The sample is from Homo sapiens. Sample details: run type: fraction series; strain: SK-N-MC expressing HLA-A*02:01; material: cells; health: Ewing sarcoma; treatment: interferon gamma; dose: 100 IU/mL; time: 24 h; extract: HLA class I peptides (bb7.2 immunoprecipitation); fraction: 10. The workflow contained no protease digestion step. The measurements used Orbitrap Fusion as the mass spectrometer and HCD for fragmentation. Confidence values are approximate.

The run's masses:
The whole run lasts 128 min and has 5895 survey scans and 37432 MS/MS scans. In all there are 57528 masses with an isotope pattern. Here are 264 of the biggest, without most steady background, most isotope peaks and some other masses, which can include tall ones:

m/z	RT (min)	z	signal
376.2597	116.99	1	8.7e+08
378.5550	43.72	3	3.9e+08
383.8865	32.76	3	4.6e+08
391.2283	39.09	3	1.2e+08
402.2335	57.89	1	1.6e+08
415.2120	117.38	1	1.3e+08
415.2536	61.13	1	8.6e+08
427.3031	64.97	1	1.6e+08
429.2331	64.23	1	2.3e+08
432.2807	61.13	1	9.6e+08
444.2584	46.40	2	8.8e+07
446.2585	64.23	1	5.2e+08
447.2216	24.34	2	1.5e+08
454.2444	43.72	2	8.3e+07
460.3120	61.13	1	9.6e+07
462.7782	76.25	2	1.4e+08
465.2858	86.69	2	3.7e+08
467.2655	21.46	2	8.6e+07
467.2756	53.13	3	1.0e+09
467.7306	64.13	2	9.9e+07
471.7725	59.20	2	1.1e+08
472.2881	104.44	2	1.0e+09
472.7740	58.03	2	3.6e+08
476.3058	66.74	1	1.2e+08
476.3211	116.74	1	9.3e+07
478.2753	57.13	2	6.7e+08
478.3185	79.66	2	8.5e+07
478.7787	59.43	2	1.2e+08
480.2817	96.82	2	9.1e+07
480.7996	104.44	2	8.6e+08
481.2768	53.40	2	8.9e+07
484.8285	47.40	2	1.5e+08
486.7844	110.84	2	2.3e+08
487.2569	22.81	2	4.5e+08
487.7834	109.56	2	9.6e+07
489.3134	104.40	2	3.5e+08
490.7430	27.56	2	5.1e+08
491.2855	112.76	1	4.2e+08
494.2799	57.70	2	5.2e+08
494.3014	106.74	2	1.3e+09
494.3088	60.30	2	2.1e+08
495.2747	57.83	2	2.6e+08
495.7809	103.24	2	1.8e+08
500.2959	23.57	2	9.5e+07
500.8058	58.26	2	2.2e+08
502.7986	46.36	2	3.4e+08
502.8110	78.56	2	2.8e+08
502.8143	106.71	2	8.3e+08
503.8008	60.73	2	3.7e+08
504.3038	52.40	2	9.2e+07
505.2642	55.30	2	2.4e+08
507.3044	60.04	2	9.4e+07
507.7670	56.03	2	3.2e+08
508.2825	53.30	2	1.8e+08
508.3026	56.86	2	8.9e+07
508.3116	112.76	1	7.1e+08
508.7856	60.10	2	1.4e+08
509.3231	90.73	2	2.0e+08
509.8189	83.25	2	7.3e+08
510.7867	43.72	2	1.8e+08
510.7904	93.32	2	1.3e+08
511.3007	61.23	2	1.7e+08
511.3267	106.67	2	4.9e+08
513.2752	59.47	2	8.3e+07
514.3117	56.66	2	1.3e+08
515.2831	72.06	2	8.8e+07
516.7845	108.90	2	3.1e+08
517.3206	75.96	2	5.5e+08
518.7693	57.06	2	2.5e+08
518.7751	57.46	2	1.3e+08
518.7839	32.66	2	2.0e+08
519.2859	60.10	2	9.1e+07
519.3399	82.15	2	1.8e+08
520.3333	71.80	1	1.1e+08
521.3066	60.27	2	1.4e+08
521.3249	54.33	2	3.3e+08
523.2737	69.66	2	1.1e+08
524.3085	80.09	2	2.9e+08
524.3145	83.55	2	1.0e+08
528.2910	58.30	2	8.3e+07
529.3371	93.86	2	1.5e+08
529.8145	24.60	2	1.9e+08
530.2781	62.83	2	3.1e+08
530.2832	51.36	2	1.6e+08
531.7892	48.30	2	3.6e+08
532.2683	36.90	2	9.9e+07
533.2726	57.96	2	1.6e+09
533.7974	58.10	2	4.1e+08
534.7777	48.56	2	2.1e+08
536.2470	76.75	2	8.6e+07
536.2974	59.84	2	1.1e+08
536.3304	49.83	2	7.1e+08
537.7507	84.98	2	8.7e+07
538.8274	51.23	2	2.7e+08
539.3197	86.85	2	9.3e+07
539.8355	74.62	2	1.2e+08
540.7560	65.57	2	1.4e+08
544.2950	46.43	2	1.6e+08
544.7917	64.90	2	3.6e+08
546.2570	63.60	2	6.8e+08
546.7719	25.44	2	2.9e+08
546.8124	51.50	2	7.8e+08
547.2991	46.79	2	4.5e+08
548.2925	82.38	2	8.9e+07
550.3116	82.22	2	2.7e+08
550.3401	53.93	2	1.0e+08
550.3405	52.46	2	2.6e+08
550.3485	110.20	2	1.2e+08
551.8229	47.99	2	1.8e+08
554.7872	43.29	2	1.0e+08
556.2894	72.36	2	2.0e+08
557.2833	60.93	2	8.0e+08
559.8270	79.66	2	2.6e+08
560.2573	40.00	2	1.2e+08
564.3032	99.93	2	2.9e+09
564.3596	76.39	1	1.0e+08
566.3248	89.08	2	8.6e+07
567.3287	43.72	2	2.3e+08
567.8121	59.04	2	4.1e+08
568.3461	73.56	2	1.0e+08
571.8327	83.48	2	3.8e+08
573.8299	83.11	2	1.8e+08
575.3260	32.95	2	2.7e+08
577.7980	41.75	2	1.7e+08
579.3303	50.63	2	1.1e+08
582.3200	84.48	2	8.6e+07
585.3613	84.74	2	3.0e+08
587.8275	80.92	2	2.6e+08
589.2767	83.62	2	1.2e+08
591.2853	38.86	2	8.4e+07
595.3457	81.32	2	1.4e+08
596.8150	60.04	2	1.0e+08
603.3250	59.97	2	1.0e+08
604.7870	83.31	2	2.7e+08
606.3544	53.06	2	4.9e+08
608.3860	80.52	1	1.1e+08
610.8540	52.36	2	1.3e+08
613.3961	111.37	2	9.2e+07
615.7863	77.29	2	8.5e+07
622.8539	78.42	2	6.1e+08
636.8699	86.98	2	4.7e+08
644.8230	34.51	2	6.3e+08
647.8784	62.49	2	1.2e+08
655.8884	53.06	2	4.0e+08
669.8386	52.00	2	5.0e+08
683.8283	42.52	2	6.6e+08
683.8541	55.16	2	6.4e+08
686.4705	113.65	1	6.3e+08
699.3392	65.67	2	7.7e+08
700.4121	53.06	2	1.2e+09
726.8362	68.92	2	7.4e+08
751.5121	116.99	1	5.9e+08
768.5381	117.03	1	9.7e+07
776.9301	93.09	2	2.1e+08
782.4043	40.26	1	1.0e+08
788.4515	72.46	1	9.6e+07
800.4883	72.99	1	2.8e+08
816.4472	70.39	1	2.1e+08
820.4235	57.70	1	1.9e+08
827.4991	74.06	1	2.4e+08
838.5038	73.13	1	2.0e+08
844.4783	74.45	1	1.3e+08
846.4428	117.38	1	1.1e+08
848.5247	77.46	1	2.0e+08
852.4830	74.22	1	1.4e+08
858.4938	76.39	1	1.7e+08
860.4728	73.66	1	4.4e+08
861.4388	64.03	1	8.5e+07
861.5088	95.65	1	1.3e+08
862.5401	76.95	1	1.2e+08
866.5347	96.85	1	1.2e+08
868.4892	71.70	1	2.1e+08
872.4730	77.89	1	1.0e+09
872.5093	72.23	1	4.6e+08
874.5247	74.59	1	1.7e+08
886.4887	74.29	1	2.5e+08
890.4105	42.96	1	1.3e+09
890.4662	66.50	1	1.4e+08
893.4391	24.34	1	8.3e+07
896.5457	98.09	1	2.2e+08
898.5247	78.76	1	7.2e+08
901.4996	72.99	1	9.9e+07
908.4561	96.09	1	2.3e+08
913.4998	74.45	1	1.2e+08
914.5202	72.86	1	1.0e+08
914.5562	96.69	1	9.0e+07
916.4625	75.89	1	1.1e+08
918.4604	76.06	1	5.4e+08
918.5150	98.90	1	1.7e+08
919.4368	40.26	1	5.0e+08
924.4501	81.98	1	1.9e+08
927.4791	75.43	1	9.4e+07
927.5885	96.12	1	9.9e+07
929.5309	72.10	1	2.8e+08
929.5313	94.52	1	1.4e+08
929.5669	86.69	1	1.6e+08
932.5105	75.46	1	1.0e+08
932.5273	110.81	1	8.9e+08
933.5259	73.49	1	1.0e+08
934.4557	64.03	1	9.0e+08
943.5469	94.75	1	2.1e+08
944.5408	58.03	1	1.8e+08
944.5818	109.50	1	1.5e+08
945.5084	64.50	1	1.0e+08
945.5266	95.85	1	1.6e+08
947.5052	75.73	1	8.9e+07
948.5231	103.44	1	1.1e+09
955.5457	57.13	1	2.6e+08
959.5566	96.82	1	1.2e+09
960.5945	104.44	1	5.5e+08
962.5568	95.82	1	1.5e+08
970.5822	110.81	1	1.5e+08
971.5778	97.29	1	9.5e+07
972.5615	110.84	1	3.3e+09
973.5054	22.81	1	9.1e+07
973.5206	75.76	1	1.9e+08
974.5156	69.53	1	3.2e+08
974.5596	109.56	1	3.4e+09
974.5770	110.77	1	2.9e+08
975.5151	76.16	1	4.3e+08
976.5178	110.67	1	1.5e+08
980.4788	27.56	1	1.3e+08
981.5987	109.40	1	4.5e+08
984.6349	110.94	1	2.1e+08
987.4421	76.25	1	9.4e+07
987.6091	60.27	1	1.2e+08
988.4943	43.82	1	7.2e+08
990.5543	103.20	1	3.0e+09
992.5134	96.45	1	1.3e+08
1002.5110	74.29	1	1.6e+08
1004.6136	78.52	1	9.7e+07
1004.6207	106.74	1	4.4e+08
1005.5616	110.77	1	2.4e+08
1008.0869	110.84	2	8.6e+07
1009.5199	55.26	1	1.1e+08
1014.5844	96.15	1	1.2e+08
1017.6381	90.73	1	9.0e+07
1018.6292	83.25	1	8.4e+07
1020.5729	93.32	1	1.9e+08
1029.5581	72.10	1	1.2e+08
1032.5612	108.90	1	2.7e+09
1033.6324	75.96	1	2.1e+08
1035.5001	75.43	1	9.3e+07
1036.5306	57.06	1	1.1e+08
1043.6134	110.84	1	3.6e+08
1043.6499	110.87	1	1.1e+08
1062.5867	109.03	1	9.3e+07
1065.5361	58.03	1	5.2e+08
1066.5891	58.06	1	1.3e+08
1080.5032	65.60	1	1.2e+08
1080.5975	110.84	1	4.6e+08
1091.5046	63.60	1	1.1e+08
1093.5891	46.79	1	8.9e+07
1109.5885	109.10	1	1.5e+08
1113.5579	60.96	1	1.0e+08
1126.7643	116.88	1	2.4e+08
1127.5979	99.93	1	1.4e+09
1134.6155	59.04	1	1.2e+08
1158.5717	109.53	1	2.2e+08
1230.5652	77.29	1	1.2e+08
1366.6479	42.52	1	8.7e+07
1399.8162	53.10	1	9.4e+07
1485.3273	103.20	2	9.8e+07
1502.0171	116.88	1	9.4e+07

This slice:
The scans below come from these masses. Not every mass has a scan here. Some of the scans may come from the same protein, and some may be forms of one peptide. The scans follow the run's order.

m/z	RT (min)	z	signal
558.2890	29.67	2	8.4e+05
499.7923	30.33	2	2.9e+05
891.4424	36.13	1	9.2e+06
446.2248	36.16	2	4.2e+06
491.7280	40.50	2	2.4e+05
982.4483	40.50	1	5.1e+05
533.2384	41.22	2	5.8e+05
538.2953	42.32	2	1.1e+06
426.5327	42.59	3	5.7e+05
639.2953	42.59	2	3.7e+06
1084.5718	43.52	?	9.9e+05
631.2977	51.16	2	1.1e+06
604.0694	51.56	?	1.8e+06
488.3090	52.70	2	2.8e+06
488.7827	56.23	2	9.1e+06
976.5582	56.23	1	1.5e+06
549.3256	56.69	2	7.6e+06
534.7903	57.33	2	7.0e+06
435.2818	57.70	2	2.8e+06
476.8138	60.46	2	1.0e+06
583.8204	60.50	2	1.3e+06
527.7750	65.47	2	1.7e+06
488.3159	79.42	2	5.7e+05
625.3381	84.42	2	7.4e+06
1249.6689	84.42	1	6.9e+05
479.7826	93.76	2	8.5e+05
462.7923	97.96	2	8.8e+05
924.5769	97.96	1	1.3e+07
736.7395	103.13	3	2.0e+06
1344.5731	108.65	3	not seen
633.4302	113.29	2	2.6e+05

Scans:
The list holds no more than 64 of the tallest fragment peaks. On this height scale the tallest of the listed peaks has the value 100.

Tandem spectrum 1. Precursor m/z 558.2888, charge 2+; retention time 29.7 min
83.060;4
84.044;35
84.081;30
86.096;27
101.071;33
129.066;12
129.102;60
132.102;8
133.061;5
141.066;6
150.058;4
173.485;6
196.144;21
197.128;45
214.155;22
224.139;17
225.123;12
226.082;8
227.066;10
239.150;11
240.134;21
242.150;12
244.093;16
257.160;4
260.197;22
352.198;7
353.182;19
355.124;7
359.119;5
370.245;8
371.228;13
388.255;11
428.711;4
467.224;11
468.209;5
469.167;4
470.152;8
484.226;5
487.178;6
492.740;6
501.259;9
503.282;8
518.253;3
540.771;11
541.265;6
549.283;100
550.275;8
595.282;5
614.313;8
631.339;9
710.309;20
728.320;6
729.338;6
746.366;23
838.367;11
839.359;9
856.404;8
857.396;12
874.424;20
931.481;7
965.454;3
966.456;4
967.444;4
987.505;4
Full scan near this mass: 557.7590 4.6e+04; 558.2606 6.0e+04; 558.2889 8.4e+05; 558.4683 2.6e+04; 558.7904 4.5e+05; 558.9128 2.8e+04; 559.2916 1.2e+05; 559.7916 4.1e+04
Ions assigned: 84.044: imm. Q-NH3, 84.081: imm. K-NH3, 86.096: imm. L/I, 101.071: a1, 132.102: y1, 214.155: a2, 224.139: b2-H2O, 225.123: b2-NH3, 242.150: b2, 244.093: int(QD), 257.160: int(QK), 260.197: y2, 352.198: b3-H2O, 353.182: b3-NH3, 359.119: int(DQD), 370.245: y3-H2O, 371.228: y3-NH3, 388.255: y3, 428.711: y7-H2O 2+, 467.224: b4-H2O, 468.209: b4-NH3, 484.226: b8-NH3 2+, 487.178: int(QDQD), 492.740: b8 2+, 503.282: y4, 549.283: precursor-H2O 2+, 595.282: b5-H2O, 614.313: y5-NH3, 631.339: y5, 710.309: b6-H2O, 728.320: b6, 729.338: y6-NH3, 746.366: y6, 838.367: b7-H2O, 839.359: b7-NH3, 857.396: y7-NH3, 874.424: y7, 966.456: b8-H2O, 967.444: b8-NH3, 987.505: y8
ID: QLQDQDQKL (0.99)
Protein: F-box only protein 28 (FBXO28, Q9NVF7)

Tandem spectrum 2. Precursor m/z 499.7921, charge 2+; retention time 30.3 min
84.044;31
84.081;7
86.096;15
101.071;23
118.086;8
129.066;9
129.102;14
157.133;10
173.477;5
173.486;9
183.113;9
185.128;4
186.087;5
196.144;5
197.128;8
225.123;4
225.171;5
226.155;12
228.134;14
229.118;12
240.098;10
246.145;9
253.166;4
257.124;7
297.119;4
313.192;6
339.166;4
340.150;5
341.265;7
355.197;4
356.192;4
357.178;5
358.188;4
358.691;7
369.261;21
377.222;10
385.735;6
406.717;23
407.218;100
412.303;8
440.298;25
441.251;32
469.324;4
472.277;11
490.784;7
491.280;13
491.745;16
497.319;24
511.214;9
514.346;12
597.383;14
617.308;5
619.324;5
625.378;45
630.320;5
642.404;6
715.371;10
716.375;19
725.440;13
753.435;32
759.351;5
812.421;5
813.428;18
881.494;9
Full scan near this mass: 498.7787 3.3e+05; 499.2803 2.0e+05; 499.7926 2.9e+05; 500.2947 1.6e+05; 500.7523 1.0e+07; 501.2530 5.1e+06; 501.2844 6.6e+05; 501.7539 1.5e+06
Ions assigned: 84.044: imm. Q-NH3, 86.096: imm. L/I, 101.071: imm. Q, 118.086: y1, 228.134: y2-H2O, 229.118: y2-NH3, 246.145: y2, 253.166: b2-NH3, 257.124: int(AGQ), 313.192: b6 2+, 341.265: a3, 356.192: y3-H2O, 357.178: y3-NH3, 369.261: b3, 377.222: b7 2+, 412.303: a4, 440.298: b4, 441.251: b8 2+, 469.324: a5, 490.784: precursor-H2O 2+, 491.280: precursor-NH3 2+, 497.319: b5, 597.383: a6, 625.378: b6, 630.320: y6, 725.440: a7, 753.435: b7, 881.494: b8
ID: RLVAGQQQV (0.99)
Protein: 1-phosphatidylinositol 4,5-bisphosphate phosphodiesterase beta-3 (PLCB3, Q01970)

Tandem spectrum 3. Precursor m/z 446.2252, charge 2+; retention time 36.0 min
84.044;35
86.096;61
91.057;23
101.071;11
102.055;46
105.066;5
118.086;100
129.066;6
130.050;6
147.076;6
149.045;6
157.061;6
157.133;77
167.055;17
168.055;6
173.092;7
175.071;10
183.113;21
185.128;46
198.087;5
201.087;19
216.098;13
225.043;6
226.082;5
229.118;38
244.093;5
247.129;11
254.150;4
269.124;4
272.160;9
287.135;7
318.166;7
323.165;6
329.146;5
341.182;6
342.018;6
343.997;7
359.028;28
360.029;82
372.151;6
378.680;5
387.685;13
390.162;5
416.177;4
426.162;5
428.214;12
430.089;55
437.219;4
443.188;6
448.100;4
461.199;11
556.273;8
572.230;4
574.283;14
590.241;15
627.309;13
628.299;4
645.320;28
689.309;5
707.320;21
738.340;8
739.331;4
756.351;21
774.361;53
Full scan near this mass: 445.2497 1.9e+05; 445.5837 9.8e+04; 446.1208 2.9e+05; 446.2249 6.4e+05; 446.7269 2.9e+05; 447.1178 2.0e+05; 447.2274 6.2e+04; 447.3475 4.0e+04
Ions assigned: 84.044: imm. E-H2O, 86.096: imm. L/I, 101.071: imm. Q, 102.055: imm. E, 118.086: y1, 147.076: int(SS-CO), 157.061: int(SS-H2O), 157.133: a2, 173.092: int(AE-CO), 175.071: int(SS), 185.128: b2, 198.087: int(SQ-H2O), 201.087: int(AE), 216.098: int(SQ), 229.118: y2-H2O, 247.129: y2, 254.150: b3-H2O, 269.124: int(SQA-H2O), 272.160: b3, 287.135: int(SQA), 318.166: y3, 329.146: int(QAE), 341.182: b4-H2O, 390.162: int(SSSQ), 416.177: int(SQAE), 428.214: b5-H2O, 437.219: precursor-H2O 2+, 556.273: b6-H2O, 574.283: b6, 627.309: b7-H2O, 628.299: b7-NH3, 645.320: b7, 689.309: y7-H2O, 707.320: y7, 756.351: b8-H2O, 774.361: b8
ID: ALSSSQAEV (0.99)
Protein: Kinesin-like protein KIFC1 (KIFC1, Q9BW19)

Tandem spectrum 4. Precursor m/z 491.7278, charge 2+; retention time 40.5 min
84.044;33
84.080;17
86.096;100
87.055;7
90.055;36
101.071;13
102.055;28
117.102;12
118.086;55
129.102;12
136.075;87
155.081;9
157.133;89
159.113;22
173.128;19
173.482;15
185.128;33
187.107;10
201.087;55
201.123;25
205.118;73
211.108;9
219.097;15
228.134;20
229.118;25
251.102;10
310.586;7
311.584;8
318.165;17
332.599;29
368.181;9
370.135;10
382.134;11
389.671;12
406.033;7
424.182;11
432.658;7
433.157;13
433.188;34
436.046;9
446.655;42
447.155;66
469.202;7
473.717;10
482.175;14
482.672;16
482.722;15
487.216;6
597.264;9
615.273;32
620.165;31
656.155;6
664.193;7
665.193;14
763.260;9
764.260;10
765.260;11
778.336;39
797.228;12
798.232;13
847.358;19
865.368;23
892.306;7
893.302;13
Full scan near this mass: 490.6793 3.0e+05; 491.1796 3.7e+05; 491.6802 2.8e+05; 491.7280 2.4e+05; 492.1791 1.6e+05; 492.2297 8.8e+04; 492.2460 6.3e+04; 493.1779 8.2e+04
Ions assigned: 84.044: imm. Q-NH3, 101.071: imm. Q, 118.086: y1, 136.075: imm. Y, 187.107: y2-H2O, 205.118: y2, 211.108: b2-NH3, 228.134: b2, 368.181: y3, 469.202: b5-H2O, 482.722: precursor-H2O 2+, 487.216: b5, 597.264: b6-H2O, 615.273: b6, 778.336: b7, 847.358: b8-H2O, 865.368: b8
ID: VQDGSQYSV (0.99)
Protein: Copine-5 (CPNE5, Q9HCH3)

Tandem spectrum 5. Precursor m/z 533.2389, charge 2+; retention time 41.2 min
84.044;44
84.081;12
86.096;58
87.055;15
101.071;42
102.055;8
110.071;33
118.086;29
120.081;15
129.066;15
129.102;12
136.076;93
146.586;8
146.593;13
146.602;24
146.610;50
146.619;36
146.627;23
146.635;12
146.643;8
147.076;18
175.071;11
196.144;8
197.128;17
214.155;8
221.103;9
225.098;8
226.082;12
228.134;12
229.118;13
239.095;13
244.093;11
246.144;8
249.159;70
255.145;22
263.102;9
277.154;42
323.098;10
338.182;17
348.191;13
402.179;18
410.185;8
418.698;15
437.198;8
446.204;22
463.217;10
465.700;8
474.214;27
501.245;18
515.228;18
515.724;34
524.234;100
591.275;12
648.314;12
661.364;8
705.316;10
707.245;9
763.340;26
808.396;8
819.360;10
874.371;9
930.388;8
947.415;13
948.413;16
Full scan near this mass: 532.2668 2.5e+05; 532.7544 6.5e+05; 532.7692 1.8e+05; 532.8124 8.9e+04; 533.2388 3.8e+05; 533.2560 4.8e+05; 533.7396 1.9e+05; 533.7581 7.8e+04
Ions assigned: 84.044: imm. Q-NH3, 101.071: imm. Q, 110.071: imm. H, 118.086: y1, 120.081: imm. F, 147.076: a2, 175.071: b2, 255.145: y2, 338.182: y3-CH4SO, 402.179: y3, 437.198: y7-H2O 2+, 446.204: y7 2+, 501.245: y4, 524.234: precursor-H2O 2+, 648.314: y5, 763.340: y6, 874.371: y7-NH3
ID: SSQDFVM[Oxidation]HV (0.99)
Protein: DmX-like protein 1 (DMXL1, Q9Y485)
Likely co-fragmented peptide: YLADQNNQV (2+, m/z 532.75): 246.144: y2, 277.154: b2, 348.191: b3, 463.217: b4, 591.275: b5, 705.316: b6, 819.360: b7, 947.415: b8

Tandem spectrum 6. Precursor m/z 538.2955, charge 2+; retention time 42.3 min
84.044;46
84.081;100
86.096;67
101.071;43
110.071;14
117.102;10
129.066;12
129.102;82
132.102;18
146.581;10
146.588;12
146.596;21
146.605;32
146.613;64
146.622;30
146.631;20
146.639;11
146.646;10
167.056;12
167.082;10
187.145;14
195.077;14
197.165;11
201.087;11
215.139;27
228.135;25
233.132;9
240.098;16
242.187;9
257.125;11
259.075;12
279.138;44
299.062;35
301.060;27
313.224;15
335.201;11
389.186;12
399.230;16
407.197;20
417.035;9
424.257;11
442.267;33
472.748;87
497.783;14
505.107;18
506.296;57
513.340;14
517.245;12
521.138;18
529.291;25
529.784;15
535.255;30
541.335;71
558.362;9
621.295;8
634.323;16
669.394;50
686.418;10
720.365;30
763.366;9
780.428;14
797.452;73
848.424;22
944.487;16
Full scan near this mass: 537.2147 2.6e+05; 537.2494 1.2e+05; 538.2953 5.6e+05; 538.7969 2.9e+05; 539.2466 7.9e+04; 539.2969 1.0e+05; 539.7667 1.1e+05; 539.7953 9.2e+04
Ions assigned: 84.044: imm. E-H2O, 84.081: imm. K-NH3, 86.096: imm. L/I, 101.071: imm. Q, 132.102: y1, 215.139: y2-CH4SO, 242.187: b2, 279.138: y2, 313.224: b3, 335.201: b6 2+, 389.186: y3-H2O, 399.230: b7 2+, 407.197: y3, 424.257: b4-H2O, 442.267: b4, 472.748: b8 2+, 506.296: precursor-CH4SO 2+, 513.340: a5, 517.245: y4-H2O, 529.291: precursor-H2O 2+, 529.784: precursor-NH3 2+, 535.255: y4, 541.335: b5, 634.323: y5, 669.394: b6, 763.366: y6, 780.428: b7-NH3, 797.452: b7, 944.487: b8
ID: KLAEVQQM[Oxidation]L (0.99)
Protein: DNA transposase THAP9 (THAP9, Q9H5L6)

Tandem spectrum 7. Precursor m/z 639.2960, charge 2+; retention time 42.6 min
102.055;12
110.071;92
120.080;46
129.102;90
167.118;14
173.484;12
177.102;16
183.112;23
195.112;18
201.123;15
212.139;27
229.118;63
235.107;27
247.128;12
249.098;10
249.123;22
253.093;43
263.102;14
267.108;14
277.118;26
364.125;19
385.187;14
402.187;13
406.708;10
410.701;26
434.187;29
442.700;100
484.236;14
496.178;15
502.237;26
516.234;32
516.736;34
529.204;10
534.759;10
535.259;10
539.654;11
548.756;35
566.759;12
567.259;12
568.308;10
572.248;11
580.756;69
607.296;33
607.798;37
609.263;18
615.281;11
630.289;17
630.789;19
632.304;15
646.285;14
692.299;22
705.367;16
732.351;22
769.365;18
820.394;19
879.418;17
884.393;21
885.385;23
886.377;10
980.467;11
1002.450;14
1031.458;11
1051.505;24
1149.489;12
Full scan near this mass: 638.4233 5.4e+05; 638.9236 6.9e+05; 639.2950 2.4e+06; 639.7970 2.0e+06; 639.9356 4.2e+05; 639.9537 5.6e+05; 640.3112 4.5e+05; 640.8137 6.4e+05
Ions assigned: 102.055: imm. E, 110.071: imm. H, 120.080: imm. F, 212.139: b2-CH4SO, 229.118: y2-H2O, 235.107: int(DF-CO), 247.128: y2, 249.098: int(EH-H2O), 249.123: int(FE-CO), 253.093: int(HD), 263.102: int(DF), 267.108: int(EH), 277.118: int(FE), 385.187: b6 2+, 434.187: b7-NH3 2+, 442.700: b7 2+, 496.178: int(NEHD), 516.234: b8 2+, 516.736: b8 2+ isotope, 529.204: int(EHDF), 568.308: b5-CH4SO, 580.756: b9 2+, 607.296: precursor-CH4SO 2+, 607.798: precursor-CH4SO 2+ isotope, 615.281: b5-NH3, 630.289: precursor-H2O 2+, 630.789: precursor-H2O 2+ isotope, 632.304: b5, 646.285: y5, 705.367: b6-CH4SO, 769.365: b6, 820.394: b7-CH4SO, 884.393: b7, 1002.450: y8, 1031.458: b8, 1149.489: y9
ID: KM[Oxidation]LNEHDFEV (0.99)
Protein: Breast cancer type 1 susceptibility protein (BRCA1, P38398)

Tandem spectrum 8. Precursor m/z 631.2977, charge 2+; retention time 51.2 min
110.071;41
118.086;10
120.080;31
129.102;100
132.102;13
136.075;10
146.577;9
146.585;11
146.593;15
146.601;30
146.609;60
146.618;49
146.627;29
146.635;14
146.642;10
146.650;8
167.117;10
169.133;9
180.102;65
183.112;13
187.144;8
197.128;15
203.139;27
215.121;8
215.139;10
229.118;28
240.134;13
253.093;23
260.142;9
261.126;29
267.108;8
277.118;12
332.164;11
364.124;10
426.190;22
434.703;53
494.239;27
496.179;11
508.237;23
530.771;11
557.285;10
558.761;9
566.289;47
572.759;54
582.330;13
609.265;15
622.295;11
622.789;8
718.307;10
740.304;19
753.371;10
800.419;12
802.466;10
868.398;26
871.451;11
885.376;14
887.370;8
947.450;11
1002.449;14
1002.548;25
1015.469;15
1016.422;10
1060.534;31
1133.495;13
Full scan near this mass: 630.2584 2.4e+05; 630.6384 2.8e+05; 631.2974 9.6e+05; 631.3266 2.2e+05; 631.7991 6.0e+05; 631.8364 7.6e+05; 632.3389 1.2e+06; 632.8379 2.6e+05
Compared with scan 7, this peptide measures about 16.00 Da lighter. Shared peaks include scan 7's y8. Shifted by that mass, divided by the ion's charge: that scan's b6 to 753.371, b7 to 868.398, b7 2+ to 434.703, b8 to 1015.469, b8 2+ to 508.237.
Ions assigned: 110.071: imm. H, 118.086: y1, 120.080: imm. F, 229.118: y2-H2O, 260.142: b2, 426.190: b7-NH3 2+, 434.703: b7 2+, 494.239: int(LNEH), 496.179: int(NEHD), 508.237: b8 2+, 572.759: b9 2+, 622.295: precursor-H2O 2+, 622.789: precursor-NH3 2+, 753.371: b6, 868.398: b7, 1002.449: y8, 1015.469: b8, 1133.495: y9
ID: KMLNEHDFEV (0.99)
Protein: Breast cancer type 1 susceptibility protein (BRCA1, P38398)
Likely co-fragmented peptide: LM[Oxidation]AEQEKTLAL (2+, m/z 631.84): 132.102: y1, 203.139: y2, 261.126: b2, 332.164: b3, 718.307: b6, 802.466: y7, 947.450: b8, 1002.548: y9, 1060.534: b9

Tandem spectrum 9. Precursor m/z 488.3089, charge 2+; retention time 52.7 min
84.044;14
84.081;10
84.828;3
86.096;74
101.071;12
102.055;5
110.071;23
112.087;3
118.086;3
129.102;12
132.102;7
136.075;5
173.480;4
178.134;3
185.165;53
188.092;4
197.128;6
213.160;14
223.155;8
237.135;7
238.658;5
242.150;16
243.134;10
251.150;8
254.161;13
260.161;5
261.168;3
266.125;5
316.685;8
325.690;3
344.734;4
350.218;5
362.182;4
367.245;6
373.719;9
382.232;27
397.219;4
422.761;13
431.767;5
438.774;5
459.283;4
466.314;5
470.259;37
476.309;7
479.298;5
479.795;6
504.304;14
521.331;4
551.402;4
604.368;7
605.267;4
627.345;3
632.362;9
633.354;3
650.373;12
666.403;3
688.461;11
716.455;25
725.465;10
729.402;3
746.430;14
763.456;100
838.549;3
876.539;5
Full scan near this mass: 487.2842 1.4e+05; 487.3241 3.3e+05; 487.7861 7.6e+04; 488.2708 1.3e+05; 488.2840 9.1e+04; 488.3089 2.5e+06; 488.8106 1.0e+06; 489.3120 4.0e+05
Ions assigned: 84.044: imm. Q-NH3, 86.096: imm. L/I, 101.071: imm. Q, 110.071: imm. H, 112.087: imm. R-NH3, 132.102: y1, 185.165: a2, 213.160: b2, 223.155: int(LH-CO), 242.150: y2-H2O, 243.134: y2-NH3, 251.150: int(LH), 254.161: int(PR), 260.161: y2, 266.125: int(HQ), 350.218: b6-NH3 2+, 367.245: int(LPR), 373.719: y6-NH3 2+, 382.232: y6 2+, 397.219: y3, 422.761: b7 2+, 438.774: y7 2+, 466.314: b4, 479.298: precursor-H2O 2+, 479.795: precursor-NH3 2+, 504.304: int(PRLH), 632.362: int(PRLHQ), 666.403: y5, 688.461: a6, 716.455: b6, 746.430: y6-NH3, 763.456: y6, 876.539: y7
ID: VLPRLHQL (0.99)
Protein: Probable rRNA-processing protein EBP2 (EBNA1BP2, Q99848)

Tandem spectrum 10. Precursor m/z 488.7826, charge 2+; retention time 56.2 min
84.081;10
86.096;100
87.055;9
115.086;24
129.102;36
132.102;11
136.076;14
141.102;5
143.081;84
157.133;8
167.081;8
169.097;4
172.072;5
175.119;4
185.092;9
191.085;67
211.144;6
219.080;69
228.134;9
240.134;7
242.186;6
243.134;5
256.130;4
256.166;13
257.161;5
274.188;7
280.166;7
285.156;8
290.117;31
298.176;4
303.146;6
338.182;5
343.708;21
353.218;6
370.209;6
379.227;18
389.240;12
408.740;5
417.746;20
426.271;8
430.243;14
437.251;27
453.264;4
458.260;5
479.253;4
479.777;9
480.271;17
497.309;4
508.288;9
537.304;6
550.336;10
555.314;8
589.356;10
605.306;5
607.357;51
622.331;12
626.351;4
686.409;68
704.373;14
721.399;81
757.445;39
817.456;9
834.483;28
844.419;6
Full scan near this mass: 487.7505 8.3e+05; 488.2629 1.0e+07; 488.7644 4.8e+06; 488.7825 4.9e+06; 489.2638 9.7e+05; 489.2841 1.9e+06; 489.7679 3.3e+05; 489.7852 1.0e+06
Ions assigned: 86.096: imm. L/I, 87.055: imm. N, 115.086: a2, 136.076: imm. Y, 143.081: b2, 172.072: int(NG), 228.134: int(LN), 256.166: b3, 257.161: y2-NH3, 274.188: y2, 285.156: int(LNG), 370.209: b4, 417.746: y7 2+, 430.243: b8 2+, 437.251: y3, 453.264: y8 2+, 479.777: precursor-H2O 2+, 480.271: precursor-NH3 2+, 550.336: y4, 607.357: y5, 704.373: y6-NH3, 721.399: y6, 817.456: y7-NH3, 834.483: y7
ID: AALNGLYRV (0.99)
Protein: ER membrane protein complex subunit 10 (EMC10, Q5UCC4)
Likely co-fragmented peptide: SMAPSLKEL (2+, m/z 488.26): 132.102: y1, 219.080: b2, 290.117: b3, 389.240: y3, 589.356: y5, 686.409: y6, 757.445: y7, 844.419: b8

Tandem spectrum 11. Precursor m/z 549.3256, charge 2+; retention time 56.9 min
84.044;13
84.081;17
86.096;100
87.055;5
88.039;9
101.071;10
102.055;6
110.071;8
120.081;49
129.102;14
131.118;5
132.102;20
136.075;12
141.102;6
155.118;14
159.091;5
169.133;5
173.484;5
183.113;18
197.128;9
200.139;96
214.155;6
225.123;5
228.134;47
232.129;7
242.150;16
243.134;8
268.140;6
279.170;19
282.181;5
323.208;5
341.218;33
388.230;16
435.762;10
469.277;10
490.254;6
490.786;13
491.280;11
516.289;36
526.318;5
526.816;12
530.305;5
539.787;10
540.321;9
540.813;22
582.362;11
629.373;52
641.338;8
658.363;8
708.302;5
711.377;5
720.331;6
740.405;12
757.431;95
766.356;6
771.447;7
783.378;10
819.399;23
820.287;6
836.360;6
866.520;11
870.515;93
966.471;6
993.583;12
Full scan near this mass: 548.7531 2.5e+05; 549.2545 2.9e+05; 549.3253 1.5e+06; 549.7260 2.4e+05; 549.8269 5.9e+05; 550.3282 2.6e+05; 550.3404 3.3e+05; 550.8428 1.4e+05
Ions assigned: 84.044: imm. Q-NH3, 86.096: imm. L/I, 87.055: a1, 101.071: imm. Q, 200.139: a2, 214.155: int(LQ-CO), 228.134: b2, 232.129: y2, 242.150: int(LQ), 323.208: b3-H2O, 341.218: b3, 388.230: y3, 435.762: y7 2+, 469.277: b4, 490.786: b8 2+, 516.289: y4, 540.321: precursor-H2O 2+, 540.813: precursor-NH3 2+, 582.362: b5, 629.373: y5, 740.405: y6-NH3, 757.431: y6, 866.520: b7, 870.515: y7
ID: NLLQIQRNV (0.99)
Protein: Insulin-induced gene 2 protein (INSIG2, Q9Y5U4) (or a close relative)

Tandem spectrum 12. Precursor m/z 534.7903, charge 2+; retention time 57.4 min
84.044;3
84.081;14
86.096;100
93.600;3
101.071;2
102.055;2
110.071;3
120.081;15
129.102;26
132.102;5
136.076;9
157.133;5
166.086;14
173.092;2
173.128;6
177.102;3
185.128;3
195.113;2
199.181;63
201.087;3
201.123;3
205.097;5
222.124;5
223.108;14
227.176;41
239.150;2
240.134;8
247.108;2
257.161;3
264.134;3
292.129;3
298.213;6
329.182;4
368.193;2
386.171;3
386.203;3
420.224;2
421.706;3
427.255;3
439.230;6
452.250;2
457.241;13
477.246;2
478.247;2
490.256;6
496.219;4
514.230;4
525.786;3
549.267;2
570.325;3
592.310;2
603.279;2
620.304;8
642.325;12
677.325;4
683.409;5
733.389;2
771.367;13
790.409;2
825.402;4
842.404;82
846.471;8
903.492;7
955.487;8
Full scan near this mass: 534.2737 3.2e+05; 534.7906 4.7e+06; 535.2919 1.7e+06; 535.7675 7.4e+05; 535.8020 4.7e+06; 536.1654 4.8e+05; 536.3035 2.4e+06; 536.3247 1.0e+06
Ions assigned: 84.044: imm. E-H2O, 84.081: imm. K-NH3, 86.096: imm. L/I, 101.071: imm. Q, 102.055: imm. E, 120.081: imm. F, 136.076: imm. Y, 157.133: int(LA-CO), 166.086: y1, 173.092: int(AE-CO), 185.128: int(LA), 199.181: a2, 201.087: int(AE), 205.097: y2-H2O, 223.108: y2, 227.176: b2, 257.161: int(KQ), 264.134: int(QY-CO), 292.129: int(QY), 298.213: b3, 329.182: int(AEK), 368.193: int(EKQ-H2O), 386.171: y3, 386.203: int(EKQ), 420.224: int(KQY), 421.706: y7 2+, 427.255: b4, 452.250: b8 2+, 457.241: int(AEKQ), 477.246: int(KQYG), 478.247: y8 2+, 496.219: y4-H2O, 514.230: y4, 525.786: precursor-H2O 2+, 549.267: int(EKQY), 642.325: y5, 683.409: b6, 771.367: y6, 842.404: y7, 846.471: b7, 903.492: b8, 955.487: y8
ID: LLAEKQYGF (0.99)
Protein: Alpha-2-HS-glycoprotein (AHSG, P02765)

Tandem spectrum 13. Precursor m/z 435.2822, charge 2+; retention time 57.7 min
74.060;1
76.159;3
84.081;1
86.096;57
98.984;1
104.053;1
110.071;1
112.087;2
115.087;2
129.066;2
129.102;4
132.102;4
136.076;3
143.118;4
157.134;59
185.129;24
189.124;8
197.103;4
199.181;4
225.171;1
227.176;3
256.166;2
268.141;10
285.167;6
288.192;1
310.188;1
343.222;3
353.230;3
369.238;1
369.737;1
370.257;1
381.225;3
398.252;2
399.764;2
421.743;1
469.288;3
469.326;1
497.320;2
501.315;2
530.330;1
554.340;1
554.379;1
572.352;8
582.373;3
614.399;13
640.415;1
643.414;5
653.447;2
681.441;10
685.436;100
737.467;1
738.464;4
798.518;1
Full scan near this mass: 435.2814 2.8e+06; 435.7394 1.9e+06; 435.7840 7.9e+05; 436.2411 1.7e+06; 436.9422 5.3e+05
Ions assigned: 86.096: imm. L/I, 112.087: imm. R-NH3, 129.066: int(AG), 132.102: y1, 157.134: a2, 185.129: b2, 189.124: y2, 256.166: b3, 285.167: int(AGR), 288.192: y3, 343.222: y7 2+, 369.737: b8 2+, 398.252: int(IAGR), 399.764: y8 2+, 469.288: b5, 554.379: a6, 582.373: b6, 614.399: y6, 653.447: a7, 681.441: b7, 685.436: y7, 738.464: b8, 798.518: y8
ID: AIAGRIVGI (0.99)
Protein: H(+)/Cl(-) exchange transporter 3 (CLCN3, P51790)

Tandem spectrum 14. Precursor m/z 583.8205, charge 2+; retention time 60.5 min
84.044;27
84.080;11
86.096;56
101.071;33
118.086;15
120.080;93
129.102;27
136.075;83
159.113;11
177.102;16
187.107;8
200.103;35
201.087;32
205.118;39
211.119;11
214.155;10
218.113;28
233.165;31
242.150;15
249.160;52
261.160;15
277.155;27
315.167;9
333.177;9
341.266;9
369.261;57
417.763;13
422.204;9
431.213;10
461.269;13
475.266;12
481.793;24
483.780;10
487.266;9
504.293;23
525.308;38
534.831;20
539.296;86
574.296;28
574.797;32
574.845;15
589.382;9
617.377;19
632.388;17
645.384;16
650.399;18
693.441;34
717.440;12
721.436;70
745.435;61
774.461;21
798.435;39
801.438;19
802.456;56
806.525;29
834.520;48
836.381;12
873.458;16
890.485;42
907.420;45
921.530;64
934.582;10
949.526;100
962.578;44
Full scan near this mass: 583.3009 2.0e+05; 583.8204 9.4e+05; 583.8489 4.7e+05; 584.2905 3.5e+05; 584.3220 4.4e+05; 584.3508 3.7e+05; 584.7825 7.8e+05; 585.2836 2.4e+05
Ions assigned: 84.044: imm. Q-NH3, 86.096: imm. L/I, 101.071: imm. Q, 120.080: imm. F, 136.075: imm. Y, 200.103: y2-H2O, 201.087: y2-NH3, 214.155: int(IQ-CO), 218.113: y2, 242.150: int(IQ), 249.160: a2, 277.155: b2, 422.204: y4, 475.266: b8 2+, 487.266: b4-NH3, 504.293: b4, 539.296: b9 2+, 589.382: a5, 617.377: b5, 717.440: a6, 745.435: b6, 774.461: a7, 802.456: b7, 873.458: y8-NH3, 890.485: y8, 921.530: a8, 949.526: b8
ID: YLARIQGFQA (0.99)
Protein: Double-stranded RNA-binding protein Staufen homolog 2 (STAU2, Q9NUL3)
Likely co-fragmented peptide: RVLPPSALQSV (2+, m/z 583.85): 118.086: y1, 205.118: y2, 333.177: y3, 369.261: b3, 650.399: b6, 721.436: b7, 798.435: y8, 834.520: b8, 962.578: b9

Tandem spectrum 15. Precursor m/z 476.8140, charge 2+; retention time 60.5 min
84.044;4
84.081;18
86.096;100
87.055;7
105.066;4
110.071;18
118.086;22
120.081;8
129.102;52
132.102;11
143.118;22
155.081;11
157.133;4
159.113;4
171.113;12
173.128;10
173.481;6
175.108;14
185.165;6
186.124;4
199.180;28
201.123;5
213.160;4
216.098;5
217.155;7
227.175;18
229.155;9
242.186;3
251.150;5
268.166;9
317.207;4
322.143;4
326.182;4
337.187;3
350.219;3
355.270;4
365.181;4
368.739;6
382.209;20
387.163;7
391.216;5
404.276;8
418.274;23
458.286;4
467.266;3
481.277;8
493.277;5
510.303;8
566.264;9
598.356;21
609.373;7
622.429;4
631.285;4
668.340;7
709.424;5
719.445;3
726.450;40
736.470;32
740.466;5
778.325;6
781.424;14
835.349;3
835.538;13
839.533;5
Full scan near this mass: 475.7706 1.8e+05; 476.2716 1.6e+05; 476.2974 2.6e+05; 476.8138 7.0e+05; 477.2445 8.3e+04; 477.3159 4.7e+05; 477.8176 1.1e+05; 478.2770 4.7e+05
Ions assigned: 84.081: imm. K-NH3, 86.096: imm. L/I, 87.055: imm. N, 118.086: y1, 143.118: int(GL-CO), 155.081: int(PG), 171.113: int(GL), 199.180: a2, 217.155: y2, 227.175: b2, 242.186: int(LK), 268.166: int(PGL), 355.270: b3, 368.739: b7 2+, 382.209: int(PGLN), 418.274: b8 2+, 481.277: int(PGLNV), 598.356: y6, 622.429: b6, 709.424: y7-NH3, 719.445: b7-NH3, 726.450: y7, 736.470: b7, 835.538: b8, 839.533: y8
ID: LLKPGLNVV (0.99)
Protein: Probable rRNA-processing protein EBP2 (EBNA1BP2, Q99848)

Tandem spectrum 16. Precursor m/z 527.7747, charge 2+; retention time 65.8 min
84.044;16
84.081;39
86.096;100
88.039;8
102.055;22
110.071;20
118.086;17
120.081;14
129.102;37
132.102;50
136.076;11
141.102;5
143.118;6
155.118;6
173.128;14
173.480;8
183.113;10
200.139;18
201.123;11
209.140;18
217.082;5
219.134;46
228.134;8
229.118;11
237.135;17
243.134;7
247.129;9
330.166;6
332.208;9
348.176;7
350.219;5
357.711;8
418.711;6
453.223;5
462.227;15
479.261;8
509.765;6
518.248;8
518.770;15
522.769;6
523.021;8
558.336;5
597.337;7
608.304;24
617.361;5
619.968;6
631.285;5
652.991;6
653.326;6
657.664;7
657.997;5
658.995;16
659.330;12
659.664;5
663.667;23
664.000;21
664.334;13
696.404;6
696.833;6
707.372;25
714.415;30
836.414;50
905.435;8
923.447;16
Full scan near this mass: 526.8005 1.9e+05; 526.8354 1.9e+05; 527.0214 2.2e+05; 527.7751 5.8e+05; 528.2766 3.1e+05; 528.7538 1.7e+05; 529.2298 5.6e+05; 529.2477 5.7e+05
Ions assigned: 84.044: imm. E-H2O, 86.096: imm. L/I, 102.055: imm. E, 110.071: imm. H, 132.102: y1, 201.123: y2-H2O, 209.140: a2, 217.082: int(ES), 219.134: y2, 229.118: int(EV), 237.135: b2, 243.134: int(LE), 330.166: y3-H2O, 332.208: b3-H2O, 348.176: y3, 350.219: b3, 418.711: b7 2+, 453.223: b8-H2O 2+, 462.227: b8 2+, 479.261: b4, 518.770: precursor-H2O 2+, 608.304: b5, 707.372: b6, 836.414: b7, 905.435: b8-H2O, 923.447: b8
ID: HVLEEVESL (0.99)
Protein: Integrator complex subunit 7 (INTS7, Q9NVH2)

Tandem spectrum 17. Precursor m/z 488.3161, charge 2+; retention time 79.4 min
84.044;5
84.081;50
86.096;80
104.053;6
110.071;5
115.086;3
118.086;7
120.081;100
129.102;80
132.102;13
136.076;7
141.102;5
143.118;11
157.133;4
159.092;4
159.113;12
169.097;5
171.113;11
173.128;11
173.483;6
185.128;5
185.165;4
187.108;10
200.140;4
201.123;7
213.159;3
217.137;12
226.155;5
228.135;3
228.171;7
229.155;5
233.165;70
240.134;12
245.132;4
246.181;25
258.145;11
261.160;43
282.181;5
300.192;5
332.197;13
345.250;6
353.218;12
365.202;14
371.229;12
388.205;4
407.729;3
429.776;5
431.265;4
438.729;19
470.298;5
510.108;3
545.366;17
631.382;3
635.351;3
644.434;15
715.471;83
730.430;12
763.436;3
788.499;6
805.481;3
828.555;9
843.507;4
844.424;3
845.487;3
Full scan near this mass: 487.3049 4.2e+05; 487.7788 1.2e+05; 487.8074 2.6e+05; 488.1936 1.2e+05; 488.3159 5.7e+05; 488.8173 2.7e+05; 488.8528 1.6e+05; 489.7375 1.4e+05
Ions assigned: 84.081: imm. K-NH3, 86.096: imm. L/I, 118.086: y1, 120.081: imm. F, 143.118: int(AV-CO), 157.133: int(LA-CO), 159.113: int(VS-CO), 169.097: int(VS-H2O), 171.113: int(AV), 173.128: int(SL-CO), 185.128: int(LA), 185.165: int(LV-CO), 187.108: int(VS), 201.123: int(SL), 213.159: int(LV), 228.171: y2-H2O, 229.155: y2-NH3, 233.165: a2, 240.134: int(AVS-H2O), 246.181: y2, 258.145: int(AVS), 261.160: b2, 282.181: int(VSL-H2O), 300.192: int(VSL), 332.197: b3, 345.250: y3, 371.229: int(LAVS), 429.776: b8 2+, 431.265: b4, 545.366: y5, 631.382: b6, 644.434: y6, 715.471: y7, 828.555: y8
ID: FLAVSLVKV (0.99)
Protein: H(+)/Cl(-) exchange transporter 3 (CLCN3, P51790) (or a close relative)

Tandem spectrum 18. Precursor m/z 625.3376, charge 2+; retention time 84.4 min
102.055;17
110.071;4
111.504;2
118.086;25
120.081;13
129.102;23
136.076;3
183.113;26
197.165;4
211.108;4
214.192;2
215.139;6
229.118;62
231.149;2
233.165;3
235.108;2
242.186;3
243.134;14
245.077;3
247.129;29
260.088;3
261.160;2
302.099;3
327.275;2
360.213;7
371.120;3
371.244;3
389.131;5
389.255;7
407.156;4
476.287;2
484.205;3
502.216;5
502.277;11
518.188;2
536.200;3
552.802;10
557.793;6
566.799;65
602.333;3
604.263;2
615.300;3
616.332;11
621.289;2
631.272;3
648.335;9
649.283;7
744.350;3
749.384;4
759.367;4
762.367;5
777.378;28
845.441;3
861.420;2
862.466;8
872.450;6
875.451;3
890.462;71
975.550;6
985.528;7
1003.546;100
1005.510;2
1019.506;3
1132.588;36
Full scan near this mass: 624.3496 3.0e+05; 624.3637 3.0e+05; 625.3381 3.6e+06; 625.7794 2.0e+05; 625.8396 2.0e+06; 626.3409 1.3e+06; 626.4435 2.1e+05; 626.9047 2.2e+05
Ions assigned: 102.055: imm. E, 118.086: y1, 120.081: imm. F, 214.192: a2, 215.139: int(EL-CO), 229.118: y2-H2O, 233.165: int(LF-CO), 235.108: int(FS), 242.186: b2, 243.134: int(EL), 245.077: int(DE), 247.129: y2, 260.088: int(SGD), 261.160: int(LF), 302.099: int(GDE), 360.213: y3, 371.244: b3-H2O, 389.131: int(SGDE), 389.255: b3, 407.156: int(FSGD), 476.287: b4, 502.277: b9 2+, 557.793: b10-H2O 2+, 566.799: b10 2+, 616.332: precursor-H2O 2+, 648.335: b6, 749.384: a7, 759.367: b7-H2O, 777.378: b7, 861.420: y8, 862.466: a8, 872.450: b8-H2O, 890.462: b8, 975.550: a9, 985.528: b9-H2O, 1003.546: b9, 1132.588: b10
ID: KLFSGDELLEV (0.99)
Protein: Multiple PDZ domain protein (MPDZ, O75970)

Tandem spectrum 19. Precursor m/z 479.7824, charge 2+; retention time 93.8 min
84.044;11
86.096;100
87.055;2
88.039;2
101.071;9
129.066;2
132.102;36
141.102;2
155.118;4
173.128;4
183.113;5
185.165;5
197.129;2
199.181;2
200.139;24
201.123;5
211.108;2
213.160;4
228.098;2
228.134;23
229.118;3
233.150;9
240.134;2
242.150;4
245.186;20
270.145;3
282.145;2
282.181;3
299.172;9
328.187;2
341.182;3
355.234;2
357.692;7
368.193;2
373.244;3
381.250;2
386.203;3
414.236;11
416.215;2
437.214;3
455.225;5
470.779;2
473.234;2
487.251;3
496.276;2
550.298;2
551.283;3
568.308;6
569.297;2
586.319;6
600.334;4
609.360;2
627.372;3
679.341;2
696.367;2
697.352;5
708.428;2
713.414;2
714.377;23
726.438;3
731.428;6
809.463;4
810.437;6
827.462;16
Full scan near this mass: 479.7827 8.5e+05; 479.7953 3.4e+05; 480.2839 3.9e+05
Ions assigned: 84.044: imm. Q-NH3, 86.096: imm. L/I, 87.055: a1, 101.071: imm. Q, 132.102: y1, 173.128: int(SL-CO), 183.113: int(SL-H2O), 200.139: a2, 201.123: int(SL), 211.108: b2-NH3, 228.134: b2, 242.150: int(LQ), 245.186: y2, 282.145: b3-NH3, 299.172: b3, 355.234: y3-H2O, 368.193: b4-H2O, 373.244: y3, 386.203: b4, 416.215: int(SSLQ), 455.225: b5-H2O, 470.779: precursor-H2O 2+, 473.234: b5, 568.308: b6-H2O, 569.297: b6-NH3, 586.319: b6, 696.367: b7-H2O, 697.352: b7-NH3, 713.414: y7-H2O, 714.377: b7, 731.428: y7, 810.437: b8-NH3, 827.462: b8
ID: NLASSLQLI (0.98)
Protein: Ataxin-10 (ATXN10, Q9UBB4)

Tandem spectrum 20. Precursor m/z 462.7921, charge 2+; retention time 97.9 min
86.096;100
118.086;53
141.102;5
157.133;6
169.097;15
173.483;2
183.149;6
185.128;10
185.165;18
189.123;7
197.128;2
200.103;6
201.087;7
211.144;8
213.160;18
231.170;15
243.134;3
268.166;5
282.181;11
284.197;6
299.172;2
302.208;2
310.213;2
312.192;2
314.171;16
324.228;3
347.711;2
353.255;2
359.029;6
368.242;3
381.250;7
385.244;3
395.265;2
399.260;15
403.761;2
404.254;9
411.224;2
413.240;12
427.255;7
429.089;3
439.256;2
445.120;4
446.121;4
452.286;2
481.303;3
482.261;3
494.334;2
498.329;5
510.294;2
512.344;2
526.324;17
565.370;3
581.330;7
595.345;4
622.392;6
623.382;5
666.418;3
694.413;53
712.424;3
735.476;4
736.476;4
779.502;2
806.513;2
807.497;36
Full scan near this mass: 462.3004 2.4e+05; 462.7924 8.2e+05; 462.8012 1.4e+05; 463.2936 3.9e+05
Ions assigned: 86.096: imm. L/I, 118.086: y1, 141.102: int(PA-CO), 157.133: int(LA-CO), 169.097: int(PA), 183.149: int(LP-CO), 185.128: int(LA), 185.165: a2, 201.087: int(AE), 211.144: int(LP), 213.160: b2, 231.170: y2, 243.134: int(EL), 282.181: int(LPA), 284.197: b3, 302.208: y3, 314.171: int(LAE), 381.250: y4-H2O, 385.244: a4, 395.265: int(LPAL), 399.260: y4, 411.224: int(AELP), 413.240: b4, 427.255: int(LAEL), 498.329: a5, 512.344: y5, 526.324: b5, 623.382: b6, 666.418: a7, 694.413: b7, 712.424: y7, 779.502: a8, 807.497: b8
ID: VLAELPALV (0.99)
Protein: Cullin-associated NEDD8-dissociated protein 2 (CAND2, O75155)

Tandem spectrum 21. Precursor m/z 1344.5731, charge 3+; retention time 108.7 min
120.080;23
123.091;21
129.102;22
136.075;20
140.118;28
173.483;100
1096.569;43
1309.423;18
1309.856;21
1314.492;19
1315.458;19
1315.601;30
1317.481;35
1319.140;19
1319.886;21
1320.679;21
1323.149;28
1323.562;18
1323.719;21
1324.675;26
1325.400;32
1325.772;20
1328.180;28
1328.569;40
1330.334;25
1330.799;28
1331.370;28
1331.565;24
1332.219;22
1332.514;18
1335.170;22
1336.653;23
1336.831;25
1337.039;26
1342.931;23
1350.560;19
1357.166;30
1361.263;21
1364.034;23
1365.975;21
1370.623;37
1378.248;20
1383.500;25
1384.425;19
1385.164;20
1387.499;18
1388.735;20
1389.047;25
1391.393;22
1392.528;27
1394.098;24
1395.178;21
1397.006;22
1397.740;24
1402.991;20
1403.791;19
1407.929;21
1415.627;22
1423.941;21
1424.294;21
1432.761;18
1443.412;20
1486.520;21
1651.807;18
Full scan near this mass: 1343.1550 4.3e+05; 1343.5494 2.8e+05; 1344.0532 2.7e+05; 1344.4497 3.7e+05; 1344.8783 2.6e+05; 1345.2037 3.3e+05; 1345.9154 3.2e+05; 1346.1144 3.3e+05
Ions assigned: none
ID: unidentified

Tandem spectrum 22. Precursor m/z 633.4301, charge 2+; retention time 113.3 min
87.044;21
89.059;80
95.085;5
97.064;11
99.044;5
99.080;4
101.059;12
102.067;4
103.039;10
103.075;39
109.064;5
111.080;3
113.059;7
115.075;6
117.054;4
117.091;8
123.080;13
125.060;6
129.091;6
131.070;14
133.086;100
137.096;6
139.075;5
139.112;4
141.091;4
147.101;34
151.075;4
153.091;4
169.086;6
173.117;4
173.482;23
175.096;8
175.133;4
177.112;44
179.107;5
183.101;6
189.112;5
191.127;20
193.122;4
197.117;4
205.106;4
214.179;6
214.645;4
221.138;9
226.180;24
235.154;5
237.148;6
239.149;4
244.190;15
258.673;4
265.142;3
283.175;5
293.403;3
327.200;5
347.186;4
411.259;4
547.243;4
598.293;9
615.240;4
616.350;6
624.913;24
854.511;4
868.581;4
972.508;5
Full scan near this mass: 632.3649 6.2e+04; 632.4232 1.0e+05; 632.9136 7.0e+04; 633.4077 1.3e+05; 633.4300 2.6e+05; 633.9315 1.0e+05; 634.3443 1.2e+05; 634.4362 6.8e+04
Ions assigned: none
ID: no confident match

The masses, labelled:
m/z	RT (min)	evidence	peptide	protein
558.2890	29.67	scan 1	QLQDQDQKL	FBXO28
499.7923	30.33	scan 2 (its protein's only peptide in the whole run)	RLVAGQQQV	PLCB3 (rests on one peptide)
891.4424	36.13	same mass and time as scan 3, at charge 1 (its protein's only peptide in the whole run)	ALSSSQAEV	KIFC1 (rests on one peptide)
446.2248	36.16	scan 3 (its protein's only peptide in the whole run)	ALSSSQAEV	KIFC1 (rests on one peptide)
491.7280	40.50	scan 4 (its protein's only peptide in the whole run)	VQDGSQYSV	CPNE5 (rests on one peptide)
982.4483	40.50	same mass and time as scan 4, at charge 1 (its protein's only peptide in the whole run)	VQDGSQYSV	CPNE5 (rests on one peptide)
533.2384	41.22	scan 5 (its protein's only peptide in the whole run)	SSQDFVM[Oxidation]HV	DMXL1 (rests on one peptide)
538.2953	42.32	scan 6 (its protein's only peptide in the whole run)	KLAEVQQM[Oxidation]L	THAP9 (rests on one peptide)
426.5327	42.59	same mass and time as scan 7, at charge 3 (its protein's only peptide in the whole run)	KM[Oxidation]LNEHDFEV	BRCA1 (rests on one peptide)
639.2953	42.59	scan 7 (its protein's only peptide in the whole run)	KM[Oxidation]LNEHDFEV	BRCA1 (rests on one peptide)
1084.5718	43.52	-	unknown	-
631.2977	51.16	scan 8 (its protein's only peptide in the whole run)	KMLNEHDFEV	BRCA1 (rests on one peptide)
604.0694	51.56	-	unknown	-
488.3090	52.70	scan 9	VLPRLHQL	EBNA1BP2
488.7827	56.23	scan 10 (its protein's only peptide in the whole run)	AALNGLYRV	EMC10 (rests on one peptide)
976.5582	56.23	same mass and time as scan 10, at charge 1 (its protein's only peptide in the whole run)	AALNGLYRV	EMC10 (rests on one peptide)
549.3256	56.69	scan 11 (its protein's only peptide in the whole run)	NLLQIQRNV	INSIG2 (or a close relative) (rests on one peptide)
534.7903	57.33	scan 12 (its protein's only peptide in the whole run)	LLAEKQYGF	AHSG (rests on one peptide)
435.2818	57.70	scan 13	AIAGRIVGI	CLCN3
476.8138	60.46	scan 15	LLKPGLNVV	EBNA1BP2
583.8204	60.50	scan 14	YLARIQGFQA	STAU2
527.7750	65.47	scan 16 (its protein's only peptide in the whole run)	HVLEEVESL	INTS7 (rests on one peptide)
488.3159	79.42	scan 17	FLAVSLVKV	CLCN3 (or a close relative)
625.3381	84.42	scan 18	KLFSGDELLEV	MPDZ
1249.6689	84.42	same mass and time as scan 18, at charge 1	KLFSGDELLEV	MPDZ
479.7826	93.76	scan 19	NLASSLQLI	ATXN10
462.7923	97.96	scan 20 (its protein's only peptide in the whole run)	VLAELPALV	CAND2 (rests on one peptide)
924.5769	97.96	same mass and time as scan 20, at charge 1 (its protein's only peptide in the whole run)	VLAELPALV	CAND2 (rests on one peptide)
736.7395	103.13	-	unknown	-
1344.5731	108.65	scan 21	unknown	-
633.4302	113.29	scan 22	unknown	-

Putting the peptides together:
- Scans 9 and 15: 2 peptides of Probable rRNA-processing protein EBP2 (EBNA1BP2, Q99848). These scans cover residues 31-39 and 119-126 of its 306 residues.
- Scans 13 and 17: 2 peptides of H(+)/Cl(-) exchange transporter 3 (CLCN3, P51790). These scans cover residues 223-231 and 535-543 of its 818 residues. 1 of the peptides could also come from a close relative.